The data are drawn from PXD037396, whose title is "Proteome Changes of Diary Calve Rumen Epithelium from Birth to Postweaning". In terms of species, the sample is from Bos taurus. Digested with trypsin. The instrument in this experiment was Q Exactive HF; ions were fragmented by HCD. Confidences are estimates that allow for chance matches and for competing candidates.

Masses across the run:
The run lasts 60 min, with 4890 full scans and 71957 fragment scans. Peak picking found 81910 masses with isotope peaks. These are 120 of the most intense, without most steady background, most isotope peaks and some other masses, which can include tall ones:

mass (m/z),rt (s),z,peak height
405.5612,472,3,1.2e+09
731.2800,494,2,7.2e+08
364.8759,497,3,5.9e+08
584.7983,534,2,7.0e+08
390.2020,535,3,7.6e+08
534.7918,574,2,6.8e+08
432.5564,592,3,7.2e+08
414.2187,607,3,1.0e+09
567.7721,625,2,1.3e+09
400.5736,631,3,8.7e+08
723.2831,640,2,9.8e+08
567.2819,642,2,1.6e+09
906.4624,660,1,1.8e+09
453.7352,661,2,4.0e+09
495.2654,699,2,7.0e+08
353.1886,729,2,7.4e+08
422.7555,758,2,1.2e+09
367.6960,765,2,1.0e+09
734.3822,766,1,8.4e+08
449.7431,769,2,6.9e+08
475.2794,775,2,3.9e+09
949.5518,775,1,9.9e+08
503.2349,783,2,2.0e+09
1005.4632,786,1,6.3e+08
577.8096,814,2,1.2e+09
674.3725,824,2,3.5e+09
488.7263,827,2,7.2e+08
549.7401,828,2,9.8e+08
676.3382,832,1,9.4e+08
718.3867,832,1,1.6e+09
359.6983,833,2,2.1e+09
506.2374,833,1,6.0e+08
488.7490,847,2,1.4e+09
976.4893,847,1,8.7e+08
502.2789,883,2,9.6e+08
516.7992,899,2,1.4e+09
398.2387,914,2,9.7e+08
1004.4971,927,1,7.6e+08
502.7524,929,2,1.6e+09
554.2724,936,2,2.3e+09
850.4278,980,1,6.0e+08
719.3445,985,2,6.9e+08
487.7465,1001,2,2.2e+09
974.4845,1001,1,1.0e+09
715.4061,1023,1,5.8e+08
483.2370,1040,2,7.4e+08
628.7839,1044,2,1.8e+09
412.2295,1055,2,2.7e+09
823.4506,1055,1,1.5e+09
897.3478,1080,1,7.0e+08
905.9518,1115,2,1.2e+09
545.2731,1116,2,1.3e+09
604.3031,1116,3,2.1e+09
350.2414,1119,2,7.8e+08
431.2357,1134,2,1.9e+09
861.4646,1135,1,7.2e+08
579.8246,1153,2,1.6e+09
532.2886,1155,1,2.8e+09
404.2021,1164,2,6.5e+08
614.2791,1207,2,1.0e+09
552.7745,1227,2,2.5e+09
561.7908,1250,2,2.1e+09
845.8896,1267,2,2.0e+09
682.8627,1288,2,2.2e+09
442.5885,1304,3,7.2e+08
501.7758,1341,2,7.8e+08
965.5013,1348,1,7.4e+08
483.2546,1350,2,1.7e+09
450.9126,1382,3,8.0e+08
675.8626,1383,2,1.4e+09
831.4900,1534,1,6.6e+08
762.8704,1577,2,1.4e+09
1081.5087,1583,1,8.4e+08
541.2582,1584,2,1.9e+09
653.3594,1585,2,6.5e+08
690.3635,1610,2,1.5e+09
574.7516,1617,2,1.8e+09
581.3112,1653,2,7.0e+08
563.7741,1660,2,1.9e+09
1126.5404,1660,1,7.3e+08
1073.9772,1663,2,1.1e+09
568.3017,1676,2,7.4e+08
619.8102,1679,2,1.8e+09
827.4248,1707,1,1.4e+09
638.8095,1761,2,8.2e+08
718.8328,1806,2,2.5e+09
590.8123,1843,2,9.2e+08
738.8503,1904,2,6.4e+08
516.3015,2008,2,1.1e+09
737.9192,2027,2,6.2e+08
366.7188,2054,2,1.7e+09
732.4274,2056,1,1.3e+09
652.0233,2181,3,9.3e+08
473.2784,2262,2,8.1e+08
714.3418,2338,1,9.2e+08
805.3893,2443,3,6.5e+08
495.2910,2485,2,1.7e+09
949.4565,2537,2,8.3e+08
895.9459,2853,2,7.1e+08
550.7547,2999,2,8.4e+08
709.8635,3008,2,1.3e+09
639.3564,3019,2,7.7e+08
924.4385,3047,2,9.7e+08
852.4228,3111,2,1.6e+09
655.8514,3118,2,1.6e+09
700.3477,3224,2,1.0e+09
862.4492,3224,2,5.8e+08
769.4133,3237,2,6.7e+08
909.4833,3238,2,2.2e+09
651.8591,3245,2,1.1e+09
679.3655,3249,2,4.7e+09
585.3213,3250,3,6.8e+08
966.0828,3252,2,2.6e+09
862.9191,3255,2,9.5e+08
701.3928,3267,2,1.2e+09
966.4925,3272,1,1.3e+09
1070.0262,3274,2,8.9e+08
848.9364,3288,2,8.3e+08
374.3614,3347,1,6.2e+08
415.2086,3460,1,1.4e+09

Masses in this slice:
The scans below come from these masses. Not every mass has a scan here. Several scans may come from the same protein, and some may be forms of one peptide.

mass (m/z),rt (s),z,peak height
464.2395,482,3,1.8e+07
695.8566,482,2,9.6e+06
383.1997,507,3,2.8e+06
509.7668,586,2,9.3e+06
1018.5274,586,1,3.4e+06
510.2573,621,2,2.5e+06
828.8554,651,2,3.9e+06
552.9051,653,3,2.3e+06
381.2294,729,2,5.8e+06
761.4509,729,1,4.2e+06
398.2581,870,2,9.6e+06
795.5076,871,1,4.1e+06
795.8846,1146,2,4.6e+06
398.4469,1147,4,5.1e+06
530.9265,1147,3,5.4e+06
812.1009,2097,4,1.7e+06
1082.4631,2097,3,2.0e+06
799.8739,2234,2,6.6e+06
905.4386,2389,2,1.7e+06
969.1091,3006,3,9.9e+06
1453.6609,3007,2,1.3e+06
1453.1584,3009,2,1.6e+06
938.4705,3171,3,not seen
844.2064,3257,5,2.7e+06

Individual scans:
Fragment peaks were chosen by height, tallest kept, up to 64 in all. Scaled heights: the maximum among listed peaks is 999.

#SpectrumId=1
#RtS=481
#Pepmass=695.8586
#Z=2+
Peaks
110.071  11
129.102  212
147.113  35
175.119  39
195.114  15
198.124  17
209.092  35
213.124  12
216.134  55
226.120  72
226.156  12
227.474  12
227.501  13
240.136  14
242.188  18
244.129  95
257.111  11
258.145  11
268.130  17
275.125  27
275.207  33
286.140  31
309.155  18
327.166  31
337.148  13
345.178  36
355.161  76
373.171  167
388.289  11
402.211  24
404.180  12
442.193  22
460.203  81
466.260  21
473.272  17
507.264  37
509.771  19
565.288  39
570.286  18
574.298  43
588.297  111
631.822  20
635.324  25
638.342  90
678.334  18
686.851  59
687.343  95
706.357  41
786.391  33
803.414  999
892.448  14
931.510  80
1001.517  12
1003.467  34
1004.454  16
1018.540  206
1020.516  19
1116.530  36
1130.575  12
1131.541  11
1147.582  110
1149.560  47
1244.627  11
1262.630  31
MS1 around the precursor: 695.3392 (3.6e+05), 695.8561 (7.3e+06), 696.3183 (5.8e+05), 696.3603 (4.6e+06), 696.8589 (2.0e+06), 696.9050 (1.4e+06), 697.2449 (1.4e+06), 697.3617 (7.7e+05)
Peaks accounted for:
175.119  y1
216.134  a2
226.120  b2-H2O
226.156  int. KP
240.136  int. KE-H2O
244.129  b2
258.145  int. KE
345.178  a3
355.161  b3-H2O
373.171  b3
402.211  y7^2+
442.193  b4-H2O
460.203  b4
466.260  y8^2+
473.272  int. KESK
507.264  y4
509.771  y9^2+
565.288  y10-H2O^2+
570.286  b5-H2O
574.298  y10^2+
588.297  b5
635.324  y5
638.342  y11^2+
686.851  precursor-H2O^2+
687.343  precursor-NH3^2+
706.357  y6
786.391  y7-NH3
803.414  y7
931.510  y8
1001.517  y9-NH3
1018.540  y9
1147.582  y10
Matches: {"DKESKPAQGQFR": 0.99}
Likely interfering peptide: KLEQC[+57.0215]NTELKK (2+, m/z 695.88): y1 147.113, b2 242.188, y2 275.207, y3 388.289, y7 892.448, y8 1020.516, b9 1116.530, y9 1149.560, b10 1244.627, y10 1262.630

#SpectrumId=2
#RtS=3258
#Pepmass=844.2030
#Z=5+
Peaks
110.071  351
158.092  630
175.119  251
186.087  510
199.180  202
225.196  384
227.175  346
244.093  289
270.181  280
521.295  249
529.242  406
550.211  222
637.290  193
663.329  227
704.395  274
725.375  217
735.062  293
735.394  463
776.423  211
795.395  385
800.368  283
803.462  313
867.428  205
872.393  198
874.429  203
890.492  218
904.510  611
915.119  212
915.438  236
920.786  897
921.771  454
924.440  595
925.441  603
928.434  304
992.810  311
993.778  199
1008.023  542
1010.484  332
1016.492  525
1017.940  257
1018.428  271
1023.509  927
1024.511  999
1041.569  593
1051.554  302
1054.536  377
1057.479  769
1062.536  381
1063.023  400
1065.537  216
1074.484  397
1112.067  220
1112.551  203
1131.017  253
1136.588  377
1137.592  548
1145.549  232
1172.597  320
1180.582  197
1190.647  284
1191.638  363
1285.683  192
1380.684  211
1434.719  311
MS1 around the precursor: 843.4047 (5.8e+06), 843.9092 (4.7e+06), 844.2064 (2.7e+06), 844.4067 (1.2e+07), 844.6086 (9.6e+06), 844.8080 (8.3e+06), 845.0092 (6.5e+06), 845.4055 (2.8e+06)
Peaks accounted for:
110.071  Imm-H
158.092  a2
175.119  y1
186.087  b2
521.295  y9^2+
529.242  b9^2+
637.290  int. PDSTHV
704.395  y6
800.368  b7
803.462  y7
874.429  y15^2+
904.510  y8
920.786  y24^3+
928.434  b8
992.810  y26^3+
1016.492  y27^3+
1041.569  y9
1057.479  b9
1062.536  y18^2+
1112.067  y19^2+
1172.597  y10
1180.582  y20^2+
1285.683  y11
1380.684  y24^2+
Matches: {"NADEKELQEIASEPDSTHVYNVAEFDLMHTVVESLTR": 0.99}

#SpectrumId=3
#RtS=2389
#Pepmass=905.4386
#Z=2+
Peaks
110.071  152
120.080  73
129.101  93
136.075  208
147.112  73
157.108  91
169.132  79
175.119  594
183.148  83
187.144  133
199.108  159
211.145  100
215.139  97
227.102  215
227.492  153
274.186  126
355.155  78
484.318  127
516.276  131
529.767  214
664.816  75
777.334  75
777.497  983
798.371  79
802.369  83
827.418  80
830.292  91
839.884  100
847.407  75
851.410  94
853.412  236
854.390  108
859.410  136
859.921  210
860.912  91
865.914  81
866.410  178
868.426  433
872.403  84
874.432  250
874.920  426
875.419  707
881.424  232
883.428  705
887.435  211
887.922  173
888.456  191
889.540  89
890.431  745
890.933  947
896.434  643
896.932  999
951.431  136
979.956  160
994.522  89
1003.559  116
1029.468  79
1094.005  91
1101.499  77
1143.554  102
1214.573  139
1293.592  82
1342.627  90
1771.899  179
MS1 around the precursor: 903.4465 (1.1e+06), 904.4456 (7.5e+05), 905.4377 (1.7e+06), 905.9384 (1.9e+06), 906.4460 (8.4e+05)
Peaks accounted for: none made
Matches: no reliable match

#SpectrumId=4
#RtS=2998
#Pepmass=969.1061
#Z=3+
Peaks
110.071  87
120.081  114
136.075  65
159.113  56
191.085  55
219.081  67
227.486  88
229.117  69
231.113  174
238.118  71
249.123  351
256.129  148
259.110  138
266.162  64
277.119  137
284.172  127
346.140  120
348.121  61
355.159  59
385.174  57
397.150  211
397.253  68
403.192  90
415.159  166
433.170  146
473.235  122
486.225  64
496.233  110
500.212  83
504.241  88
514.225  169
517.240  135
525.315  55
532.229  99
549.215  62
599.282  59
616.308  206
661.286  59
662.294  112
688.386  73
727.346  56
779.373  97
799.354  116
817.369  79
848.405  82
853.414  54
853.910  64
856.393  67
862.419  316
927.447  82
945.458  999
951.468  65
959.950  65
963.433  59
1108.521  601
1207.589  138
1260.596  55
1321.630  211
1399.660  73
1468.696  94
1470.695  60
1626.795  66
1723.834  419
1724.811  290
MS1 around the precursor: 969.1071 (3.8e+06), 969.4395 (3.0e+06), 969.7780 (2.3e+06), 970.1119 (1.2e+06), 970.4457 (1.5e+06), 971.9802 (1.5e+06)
Peaks accounted for:
110.071  Imm-H
120.081  Imm-F
136.075  Imm-Y
191.085  int. SM-CO
219.081  int. SM
229.117  int. VE
238.118  int. PGT-H2O
249.123  a2
256.129  int. PGT
259.110  b2-H2O
266.162  y2-H2O
277.119  b2
284.172  y2
346.140  b3-H2O
348.121  int. SME
385.174  int. EPGT
397.253  y3
433.170  b4-H2O
473.235  y7^2+
517.240  int. PGTFN
525.315  y4
549.215  int. PC[+57.0215]YQ
616.308  int. PGTFNV
661.286  b6-H2O
662.294  int. PC[+57.0215]YQL
688.386  y5
799.354  int. PC[+57.0215]YQLH
817.369  b8-H2O
848.405  y6
853.414  y14-H2O^2+
853.910  y14-NH3^2+
862.419  y14^2+
945.458  y7
963.433  precursor-NH3^3+
1108.521  y8
1207.589  y9
1321.630  y10
1468.696  y11
1626.795  y13
1723.834  y14
Matches: {"EFSSVEGVSMEPGTFNVYPC[+57.0215]YQLHK": 0.99}

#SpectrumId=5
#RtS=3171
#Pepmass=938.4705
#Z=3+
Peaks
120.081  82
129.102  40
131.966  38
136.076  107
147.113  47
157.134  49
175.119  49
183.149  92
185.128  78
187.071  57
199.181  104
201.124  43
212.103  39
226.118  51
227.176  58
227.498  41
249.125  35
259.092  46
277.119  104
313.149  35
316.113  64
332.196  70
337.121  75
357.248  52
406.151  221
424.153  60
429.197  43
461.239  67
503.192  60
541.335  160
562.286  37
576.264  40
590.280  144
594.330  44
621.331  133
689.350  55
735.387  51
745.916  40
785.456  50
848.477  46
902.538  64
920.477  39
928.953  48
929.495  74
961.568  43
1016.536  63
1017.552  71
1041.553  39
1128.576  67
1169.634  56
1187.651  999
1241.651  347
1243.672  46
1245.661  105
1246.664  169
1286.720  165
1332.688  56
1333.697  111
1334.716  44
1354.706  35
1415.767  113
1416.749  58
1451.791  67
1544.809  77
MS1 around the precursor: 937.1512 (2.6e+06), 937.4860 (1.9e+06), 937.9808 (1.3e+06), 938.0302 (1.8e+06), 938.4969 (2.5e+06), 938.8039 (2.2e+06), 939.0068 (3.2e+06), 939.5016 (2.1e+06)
Peaks accounted for:
120.081  Imm-F
129.102  y1-H2O
136.076  Imm-Y
147.113  y1
199.181  a2
227.176  b2
357.248  y3
689.350  b6
902.538  y8
1017.552  y9
1245.661  y11
Matches: {"IIYNNADGTEINEVEVDPVTTFPLK and a sodium ion in place of a proton (+21.982 Da), position not fixed by the fragments": 0.40}

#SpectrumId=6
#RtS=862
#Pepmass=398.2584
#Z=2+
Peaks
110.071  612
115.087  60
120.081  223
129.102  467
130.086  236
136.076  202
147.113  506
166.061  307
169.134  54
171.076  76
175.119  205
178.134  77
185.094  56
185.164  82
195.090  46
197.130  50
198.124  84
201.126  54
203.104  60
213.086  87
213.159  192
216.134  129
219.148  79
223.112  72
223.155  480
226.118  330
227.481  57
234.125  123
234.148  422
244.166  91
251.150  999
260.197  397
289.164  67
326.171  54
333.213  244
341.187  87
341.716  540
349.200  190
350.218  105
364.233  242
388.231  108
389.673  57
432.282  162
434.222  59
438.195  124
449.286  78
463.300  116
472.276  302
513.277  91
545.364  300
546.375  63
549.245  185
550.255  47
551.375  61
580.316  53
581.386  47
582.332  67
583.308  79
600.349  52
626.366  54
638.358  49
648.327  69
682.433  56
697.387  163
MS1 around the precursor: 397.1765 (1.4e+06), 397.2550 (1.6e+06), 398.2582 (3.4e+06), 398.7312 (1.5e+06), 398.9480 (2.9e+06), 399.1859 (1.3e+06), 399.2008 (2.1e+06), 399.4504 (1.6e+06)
Peaks accounted for:
110.071  Imm-H
129.102  y1-H2O
130.086  y1-NH3
147.113  y1
185.164  int. IV-CO
213.159  int. IV
216.134  y2-H2O
223.155  a2
234.148  y2
251.150  b2
333.213  y3
341.716  y6^2+
350.218  int. HIV
364.233  b3
432.282  y4
449.286  int. HIVV
463.300  b4
545.364  y5
682.433  y6
Matches: {"LHIVVSK": 0.99}

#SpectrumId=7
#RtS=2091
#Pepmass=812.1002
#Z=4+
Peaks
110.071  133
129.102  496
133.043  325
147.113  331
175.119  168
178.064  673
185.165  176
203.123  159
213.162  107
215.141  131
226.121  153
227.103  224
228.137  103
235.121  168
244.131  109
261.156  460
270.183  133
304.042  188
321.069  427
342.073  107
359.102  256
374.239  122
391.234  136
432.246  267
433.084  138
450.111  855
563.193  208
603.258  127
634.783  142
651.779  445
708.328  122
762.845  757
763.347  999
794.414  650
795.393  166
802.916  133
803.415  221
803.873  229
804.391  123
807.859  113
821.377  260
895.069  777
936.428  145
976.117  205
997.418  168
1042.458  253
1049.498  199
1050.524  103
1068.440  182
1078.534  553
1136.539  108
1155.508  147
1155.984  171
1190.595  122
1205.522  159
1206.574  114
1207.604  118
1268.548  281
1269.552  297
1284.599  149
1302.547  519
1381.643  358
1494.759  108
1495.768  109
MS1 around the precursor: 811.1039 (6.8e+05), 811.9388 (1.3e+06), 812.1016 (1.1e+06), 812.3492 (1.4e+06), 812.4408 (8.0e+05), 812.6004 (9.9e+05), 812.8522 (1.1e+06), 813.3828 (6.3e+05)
Peaks accounted for:
110.071  Imm-H
129.102  y1-H2O
133.043  a1
147.113  y1
244.131  y2-NH3
261.156  y2
321.069  b2
374.239  y3
450.111  b3
563.193  b4
603.258  y10^2+
651.779  y11^2+
708.328  y12^2+
807.859  precursor-NH3^4+
821.377  y14^2+
895.069  y23^3+
997.418  y8
1068.440  y9
1205.522  y10
1302.547  y11
Matches: {"C[+57.0215]C[+57.0215]ELPALRDEEAC[+57.0215]PELPHAC[+57.0215]SC[+57.0215]SEINK": 0.90}

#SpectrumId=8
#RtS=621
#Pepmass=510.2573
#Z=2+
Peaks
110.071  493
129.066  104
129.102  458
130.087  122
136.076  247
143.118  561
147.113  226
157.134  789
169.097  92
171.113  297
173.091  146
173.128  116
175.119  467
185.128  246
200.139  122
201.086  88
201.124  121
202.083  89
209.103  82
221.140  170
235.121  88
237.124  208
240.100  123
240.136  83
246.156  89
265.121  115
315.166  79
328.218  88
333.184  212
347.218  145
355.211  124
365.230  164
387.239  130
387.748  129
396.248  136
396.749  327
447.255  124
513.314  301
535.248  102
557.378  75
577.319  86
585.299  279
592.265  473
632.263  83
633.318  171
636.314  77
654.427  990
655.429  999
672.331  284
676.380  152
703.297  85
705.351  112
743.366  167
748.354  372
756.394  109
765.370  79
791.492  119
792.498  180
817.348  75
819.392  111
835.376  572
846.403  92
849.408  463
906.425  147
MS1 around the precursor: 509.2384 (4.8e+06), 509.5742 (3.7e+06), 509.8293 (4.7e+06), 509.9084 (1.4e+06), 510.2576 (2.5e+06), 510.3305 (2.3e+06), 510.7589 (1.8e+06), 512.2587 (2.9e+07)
Peaks accounted for:
173.128  a2
175.119  y1
201.124  b2
246.156  y2
315.166  b3
333.184  y3
535.248  y5
592.265  y6
705.351  y7
819.392  y8
906.425  y9
Matches: {"ISNIGSN[+0.9840]SAR": 0.90}

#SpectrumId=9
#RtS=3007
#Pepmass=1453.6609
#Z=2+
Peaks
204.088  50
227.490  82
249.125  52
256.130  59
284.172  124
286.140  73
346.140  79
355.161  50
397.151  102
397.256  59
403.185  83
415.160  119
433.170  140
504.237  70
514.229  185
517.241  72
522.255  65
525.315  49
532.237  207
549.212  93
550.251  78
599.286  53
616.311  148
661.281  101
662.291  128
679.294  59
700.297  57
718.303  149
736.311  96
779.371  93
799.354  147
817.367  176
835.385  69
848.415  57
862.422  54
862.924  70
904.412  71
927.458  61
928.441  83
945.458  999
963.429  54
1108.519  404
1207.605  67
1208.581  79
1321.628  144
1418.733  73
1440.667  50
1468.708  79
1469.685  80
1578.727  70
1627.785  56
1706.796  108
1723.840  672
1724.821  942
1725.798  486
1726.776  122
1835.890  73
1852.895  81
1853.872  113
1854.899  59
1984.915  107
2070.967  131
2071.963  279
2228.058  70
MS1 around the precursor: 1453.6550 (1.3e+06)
Peaks accounted for:
249.125  a2
256.130  int. PGT
284.172  y2
286.140  int. VEG
346.140  b3-H2O
397.256  y3
403.185  int. SSVE
433.170  b4-H2O
517.241  int. PGTFN
522.255  a5
525.315  y4
532.237  b5-H2O
549.212  int. PC[+57.0215]YQ
550.251  b5
616.311  int. PGTFNV
661.281  b6-H2O
679.294  b6
718.303  b7-H2O
736.311  b7
799.354  int. PC[+57.0215]YQLH
817.367  b8-H2O
835.385  b8
848.415  y6
862.422  y14^2+
862.924  y14^2+ isotope
904.412  b9-H2O
928.441  y7-NH3
945.458  y7
1108.519  y8
1207.605  y9
1321.628  y10
1468.708  y11
1706.796  y14-NH3
1723.840  y14
1852.895  y15
2070.967  y17
2071.963  y17 isotope
Matches: {"EFSSVEGVSMEPGTFNVYPC[+57.0215]YQLHK selected as M+1": 0.99}

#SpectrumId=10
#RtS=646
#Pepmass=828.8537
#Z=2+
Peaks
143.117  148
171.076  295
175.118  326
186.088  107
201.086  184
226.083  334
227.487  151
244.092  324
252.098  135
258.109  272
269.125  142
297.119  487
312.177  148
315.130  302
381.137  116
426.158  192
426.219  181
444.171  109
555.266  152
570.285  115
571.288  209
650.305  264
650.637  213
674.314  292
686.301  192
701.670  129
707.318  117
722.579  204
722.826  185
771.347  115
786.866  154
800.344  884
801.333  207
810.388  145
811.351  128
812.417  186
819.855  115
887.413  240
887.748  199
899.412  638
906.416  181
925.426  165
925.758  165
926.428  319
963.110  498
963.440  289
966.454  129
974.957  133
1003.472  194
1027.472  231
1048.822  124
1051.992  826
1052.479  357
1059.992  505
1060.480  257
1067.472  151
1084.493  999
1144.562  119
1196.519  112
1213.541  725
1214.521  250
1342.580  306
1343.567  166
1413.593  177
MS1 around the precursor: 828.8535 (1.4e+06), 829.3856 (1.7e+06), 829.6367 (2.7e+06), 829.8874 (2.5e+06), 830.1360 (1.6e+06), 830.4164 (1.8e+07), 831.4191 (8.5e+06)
Peaks accounted for:
175.118  y1
186.088  int. NA
201.086  int. AE
226.083  b2-H2O
244.092  b2
297.119  b3-H2O
312.177  y2
315.130  b3
426.158  b4-H2O
426.219  y3
444.171  b4
555.266  y4
686.301  y5
800.344  y6
819.855  precursor-H2O^2+
899.412  y7
1027.472  y8
1067.472  y9-NH3
1084.493  y9
1196.519  y10-NH3
1213.541  y10
1342.580  y11
Matches: {"ENAEEGQVNMENHR": 0.99}

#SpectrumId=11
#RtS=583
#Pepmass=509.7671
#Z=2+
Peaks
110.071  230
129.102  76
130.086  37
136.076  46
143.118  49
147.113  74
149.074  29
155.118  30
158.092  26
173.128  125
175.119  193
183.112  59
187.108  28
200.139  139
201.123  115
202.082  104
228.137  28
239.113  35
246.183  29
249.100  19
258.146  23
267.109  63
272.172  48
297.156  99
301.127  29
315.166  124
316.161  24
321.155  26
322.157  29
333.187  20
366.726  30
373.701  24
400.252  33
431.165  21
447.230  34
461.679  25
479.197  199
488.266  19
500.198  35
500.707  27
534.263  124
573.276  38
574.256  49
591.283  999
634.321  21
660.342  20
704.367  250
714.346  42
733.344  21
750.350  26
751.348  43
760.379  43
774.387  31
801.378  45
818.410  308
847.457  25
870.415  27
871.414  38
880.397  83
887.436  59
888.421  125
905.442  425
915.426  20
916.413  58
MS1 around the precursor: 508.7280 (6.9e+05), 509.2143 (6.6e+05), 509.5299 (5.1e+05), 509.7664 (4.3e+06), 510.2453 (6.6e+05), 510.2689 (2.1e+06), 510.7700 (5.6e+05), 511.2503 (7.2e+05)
Against scan 8, the neutral mass is about 0.98 Da lighter. Recurring here: scan 8's b2, b3, y1 and y3. Moved by the same mass: that scan's y5 to 534.263, y6 to 591.283, y7 to 704.367, y8 to 818.410, y9 to 905.442.
Peaks accounted for:
158.092  y1-NH3
173.128  a2
175.119  y1
183.112  b2-H2O
201.123  b2
202.082  int. SN
258.146  int. IGS
297.156  b3-H2O
315.166  b3
316.161  y3-NH3
333.187  y3
447.230  y4
534.263  y5
573.276  y6-H2O
574.256  y6-NH3
591.283  y6
704.367  y7
801.378  y8-NH3
818.410  y8
887.436  y9-H2O
888.421  y9-NH3
905.442  y9
Matches: {"ISNIGSNSAR": 0.99}

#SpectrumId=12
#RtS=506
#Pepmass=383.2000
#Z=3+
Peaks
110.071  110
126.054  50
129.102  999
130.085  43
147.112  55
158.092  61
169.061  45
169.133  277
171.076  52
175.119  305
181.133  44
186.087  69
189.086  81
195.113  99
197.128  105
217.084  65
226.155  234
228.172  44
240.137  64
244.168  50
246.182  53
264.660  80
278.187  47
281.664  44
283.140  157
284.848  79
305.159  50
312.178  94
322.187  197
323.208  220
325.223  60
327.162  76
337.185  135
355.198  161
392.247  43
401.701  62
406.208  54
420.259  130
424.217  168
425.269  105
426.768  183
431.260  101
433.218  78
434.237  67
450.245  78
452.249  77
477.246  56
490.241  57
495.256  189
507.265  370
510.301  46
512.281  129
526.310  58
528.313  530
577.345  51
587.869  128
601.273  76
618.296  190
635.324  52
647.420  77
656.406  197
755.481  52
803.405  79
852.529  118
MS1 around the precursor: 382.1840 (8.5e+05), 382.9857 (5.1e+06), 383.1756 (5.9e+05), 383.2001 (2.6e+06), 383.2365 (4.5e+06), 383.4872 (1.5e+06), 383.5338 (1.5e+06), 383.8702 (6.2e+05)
Against scan 1, the neutral mass is about 243.12 Da lighter. Shared peaks include that scan's y1, y4, y5 and y7. Moved by the same mass: scan 1's b4 to 217.084 (b2 here).
Peaks accounted for:
158.092  y1-NH3
175.119  y1
189.086  a2
217.084  b2
305.159  y2-NH3
322.187  y2
327.162  b3-H2O
424.217  b4-H2O
433.218  y3-NH3
450.245  y3
490.241  y4-NH3
495.256  b5-H2O
507.265  y4
618.296  y5-NH3
635.324  y5
803.405  y7
Matches: {"ESKPAQGQFR": 0.99}

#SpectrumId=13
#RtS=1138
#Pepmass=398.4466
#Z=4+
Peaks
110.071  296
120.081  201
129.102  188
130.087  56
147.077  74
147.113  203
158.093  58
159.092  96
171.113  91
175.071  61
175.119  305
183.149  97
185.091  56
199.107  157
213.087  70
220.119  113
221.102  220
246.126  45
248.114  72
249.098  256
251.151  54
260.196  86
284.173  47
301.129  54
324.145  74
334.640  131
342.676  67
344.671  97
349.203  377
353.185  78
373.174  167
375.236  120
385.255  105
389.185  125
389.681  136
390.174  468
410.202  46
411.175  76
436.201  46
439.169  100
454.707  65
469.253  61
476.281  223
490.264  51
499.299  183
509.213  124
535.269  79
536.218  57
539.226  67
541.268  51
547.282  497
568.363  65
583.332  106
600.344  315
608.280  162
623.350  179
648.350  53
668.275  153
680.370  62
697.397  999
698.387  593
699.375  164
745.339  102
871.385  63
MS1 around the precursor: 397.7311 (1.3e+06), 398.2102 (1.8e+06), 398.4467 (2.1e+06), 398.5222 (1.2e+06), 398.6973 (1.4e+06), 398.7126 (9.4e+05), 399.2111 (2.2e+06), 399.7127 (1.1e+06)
Peaks accounted for:
110.071  Imm-H
129.102  y1-H2O
130.087  y1-NH3
147.113  y1
159.092  Imm-W
284.173  y2
436.201  y8^2+
469.253  y4
541.268  y10^2+
871.385  y8
Matches: {"VSWHPLSADEGQHK": 0.90}

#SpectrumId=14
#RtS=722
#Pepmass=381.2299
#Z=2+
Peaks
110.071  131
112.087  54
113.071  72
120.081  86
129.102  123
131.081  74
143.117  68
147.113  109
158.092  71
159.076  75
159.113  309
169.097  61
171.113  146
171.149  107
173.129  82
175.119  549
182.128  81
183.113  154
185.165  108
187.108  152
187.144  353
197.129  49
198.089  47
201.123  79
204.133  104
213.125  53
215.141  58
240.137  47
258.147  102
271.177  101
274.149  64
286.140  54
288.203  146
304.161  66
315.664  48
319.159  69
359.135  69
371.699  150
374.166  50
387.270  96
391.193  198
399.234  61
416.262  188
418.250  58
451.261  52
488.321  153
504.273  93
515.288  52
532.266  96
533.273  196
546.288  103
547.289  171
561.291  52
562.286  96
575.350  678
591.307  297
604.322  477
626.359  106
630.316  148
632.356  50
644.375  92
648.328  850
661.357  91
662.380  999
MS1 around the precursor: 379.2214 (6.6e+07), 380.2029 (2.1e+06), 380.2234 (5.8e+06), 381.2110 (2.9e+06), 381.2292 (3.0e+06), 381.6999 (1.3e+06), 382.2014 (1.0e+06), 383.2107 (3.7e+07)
Peaks accounted for:
112.087  Imm-R-NH3
158.092  y1-NH3
159.113  a2
169.097  b2-H2O
175.119  y1
187.108  b2
271.177  y2-NH3
288.203  y2
387.270  y3
488.321  y4
575.350  y5
644.375  y6-H2O
662.380  y6
Matches: {"VSSTVLR": 0.99}

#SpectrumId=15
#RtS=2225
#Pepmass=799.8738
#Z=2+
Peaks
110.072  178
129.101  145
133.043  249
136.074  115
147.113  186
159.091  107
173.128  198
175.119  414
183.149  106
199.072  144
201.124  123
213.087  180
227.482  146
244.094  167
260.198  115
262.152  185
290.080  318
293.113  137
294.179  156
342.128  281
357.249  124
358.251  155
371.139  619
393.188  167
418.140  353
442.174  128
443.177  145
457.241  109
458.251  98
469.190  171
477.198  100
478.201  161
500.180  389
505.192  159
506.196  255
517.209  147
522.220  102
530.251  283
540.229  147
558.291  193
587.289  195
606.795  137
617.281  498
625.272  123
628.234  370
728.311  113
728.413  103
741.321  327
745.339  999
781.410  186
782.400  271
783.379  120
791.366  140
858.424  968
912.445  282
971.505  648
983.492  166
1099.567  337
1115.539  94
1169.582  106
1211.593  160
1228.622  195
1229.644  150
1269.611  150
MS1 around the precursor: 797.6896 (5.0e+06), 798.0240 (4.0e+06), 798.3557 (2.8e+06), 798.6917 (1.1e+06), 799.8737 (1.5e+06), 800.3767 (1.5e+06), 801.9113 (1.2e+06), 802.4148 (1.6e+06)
Peaks accounted for:
110.072  Imm-H
133.043  Imm-C(cam)
175.119  y1
262.152  y2
290.080  int. C[+57.0215]E
371.139  b3
393.188  y3
418.140  int. C[+57.0215]EQ
500.180  b4
517.209  int. VC[+57.0215]EQ
530.251  y4
617.281  y5
628.234  b5
728.311  y6-NH3
741.321  b6
745.339  y6
791.366  precursor-NH3^2+
858.424  y7
971.505  y8
1099.567  y9
1211.593  y10-NH3
1228.622  y10
Matches: {"[-17.0265]-QVC[+57.0215]EQLIQSHMSR": 0.99}

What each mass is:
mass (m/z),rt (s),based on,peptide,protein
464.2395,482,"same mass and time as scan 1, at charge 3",DKESKPAQGQFR,COL14A1
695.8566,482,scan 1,DKESKPAQGQFR,COL14A1
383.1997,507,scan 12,ESKPAQGQFR,COL14A1
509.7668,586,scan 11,ISNIGSNSAR,COL14A1
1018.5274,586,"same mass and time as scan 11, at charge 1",ISNIGSNSAR,COL14A1
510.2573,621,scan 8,ISNIGSN[+0.9840]SAR,COL14A1
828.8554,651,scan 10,ENAEEGQVNMENHR,CD99
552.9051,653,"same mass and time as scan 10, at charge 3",ENAEEGQVNMENHR,CD99
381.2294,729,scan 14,VSSTVLR,COL14A1
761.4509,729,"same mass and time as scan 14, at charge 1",VSSTVLR,COL14A1
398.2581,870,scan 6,LHIVVSK,COL14A1
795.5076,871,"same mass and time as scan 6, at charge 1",LHIVVSK,COL14A1
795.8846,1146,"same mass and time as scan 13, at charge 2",VSWHPLSADEGQHK,COL14A1
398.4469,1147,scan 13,VSWHPLSADEGQHK,COL14A1
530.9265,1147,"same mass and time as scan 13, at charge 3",VSWHPLSADEGQHK,COL14A1
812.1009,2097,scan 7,C[+57.0215]C[+57.0215]ELPALRDEEAC[+57.0215]PELPHAC[+57.0215]SC[+57.0215]SEINK,COL14A1
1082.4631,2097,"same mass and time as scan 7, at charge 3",C[+57.0215]C[+57.0215]ELPALRDEEAC[+57.0215]PELPHAC[+57.0215]SC[+57.0215]SEINK,COL14A1
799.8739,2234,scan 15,[-17.0265]-QVC[+57.0215]EQLIQSHMSR,COL14A1
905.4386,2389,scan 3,unlabelled,-
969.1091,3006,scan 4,EFSSVEGVSMEPGTFNVYPC[+57.0215]YQLHK,COL14A1
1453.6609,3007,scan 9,EFSSVEGVSMEPGTFNVYPC[+57.0215]YQLHK selected as M+1,COL14A1
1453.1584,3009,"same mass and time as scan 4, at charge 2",EFSSVEGVSMEPGTFNVYPC[+57.0215]YQLHK,COL14A1
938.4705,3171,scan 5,"IIYNNADGTEINEVEVDPVTTFPLK plus a sodium ion in place of a proton (+21.982 Da), site not determined (only a guess)","COL14A1, if the peptide is right"
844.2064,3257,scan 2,NADEKELQEIASEPDSTHVYNVAEFDLMHTVVESLTR,COL14A1

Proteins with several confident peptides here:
- Scans 1, 2, 4, 6, 7, 8, 9, 11, 12, 13, 14 and 15: 10 peptides of Collagen alpha-1(XIV) chain (COL14A1, E1BA17). These scans cover residues 112-123, 304-340, 412-418, 551-560, 650-663, 1251-1275, 1369-1375, 1441-1467 and 1631-1643 of its 1789 residues. Scan 5 may belong here too.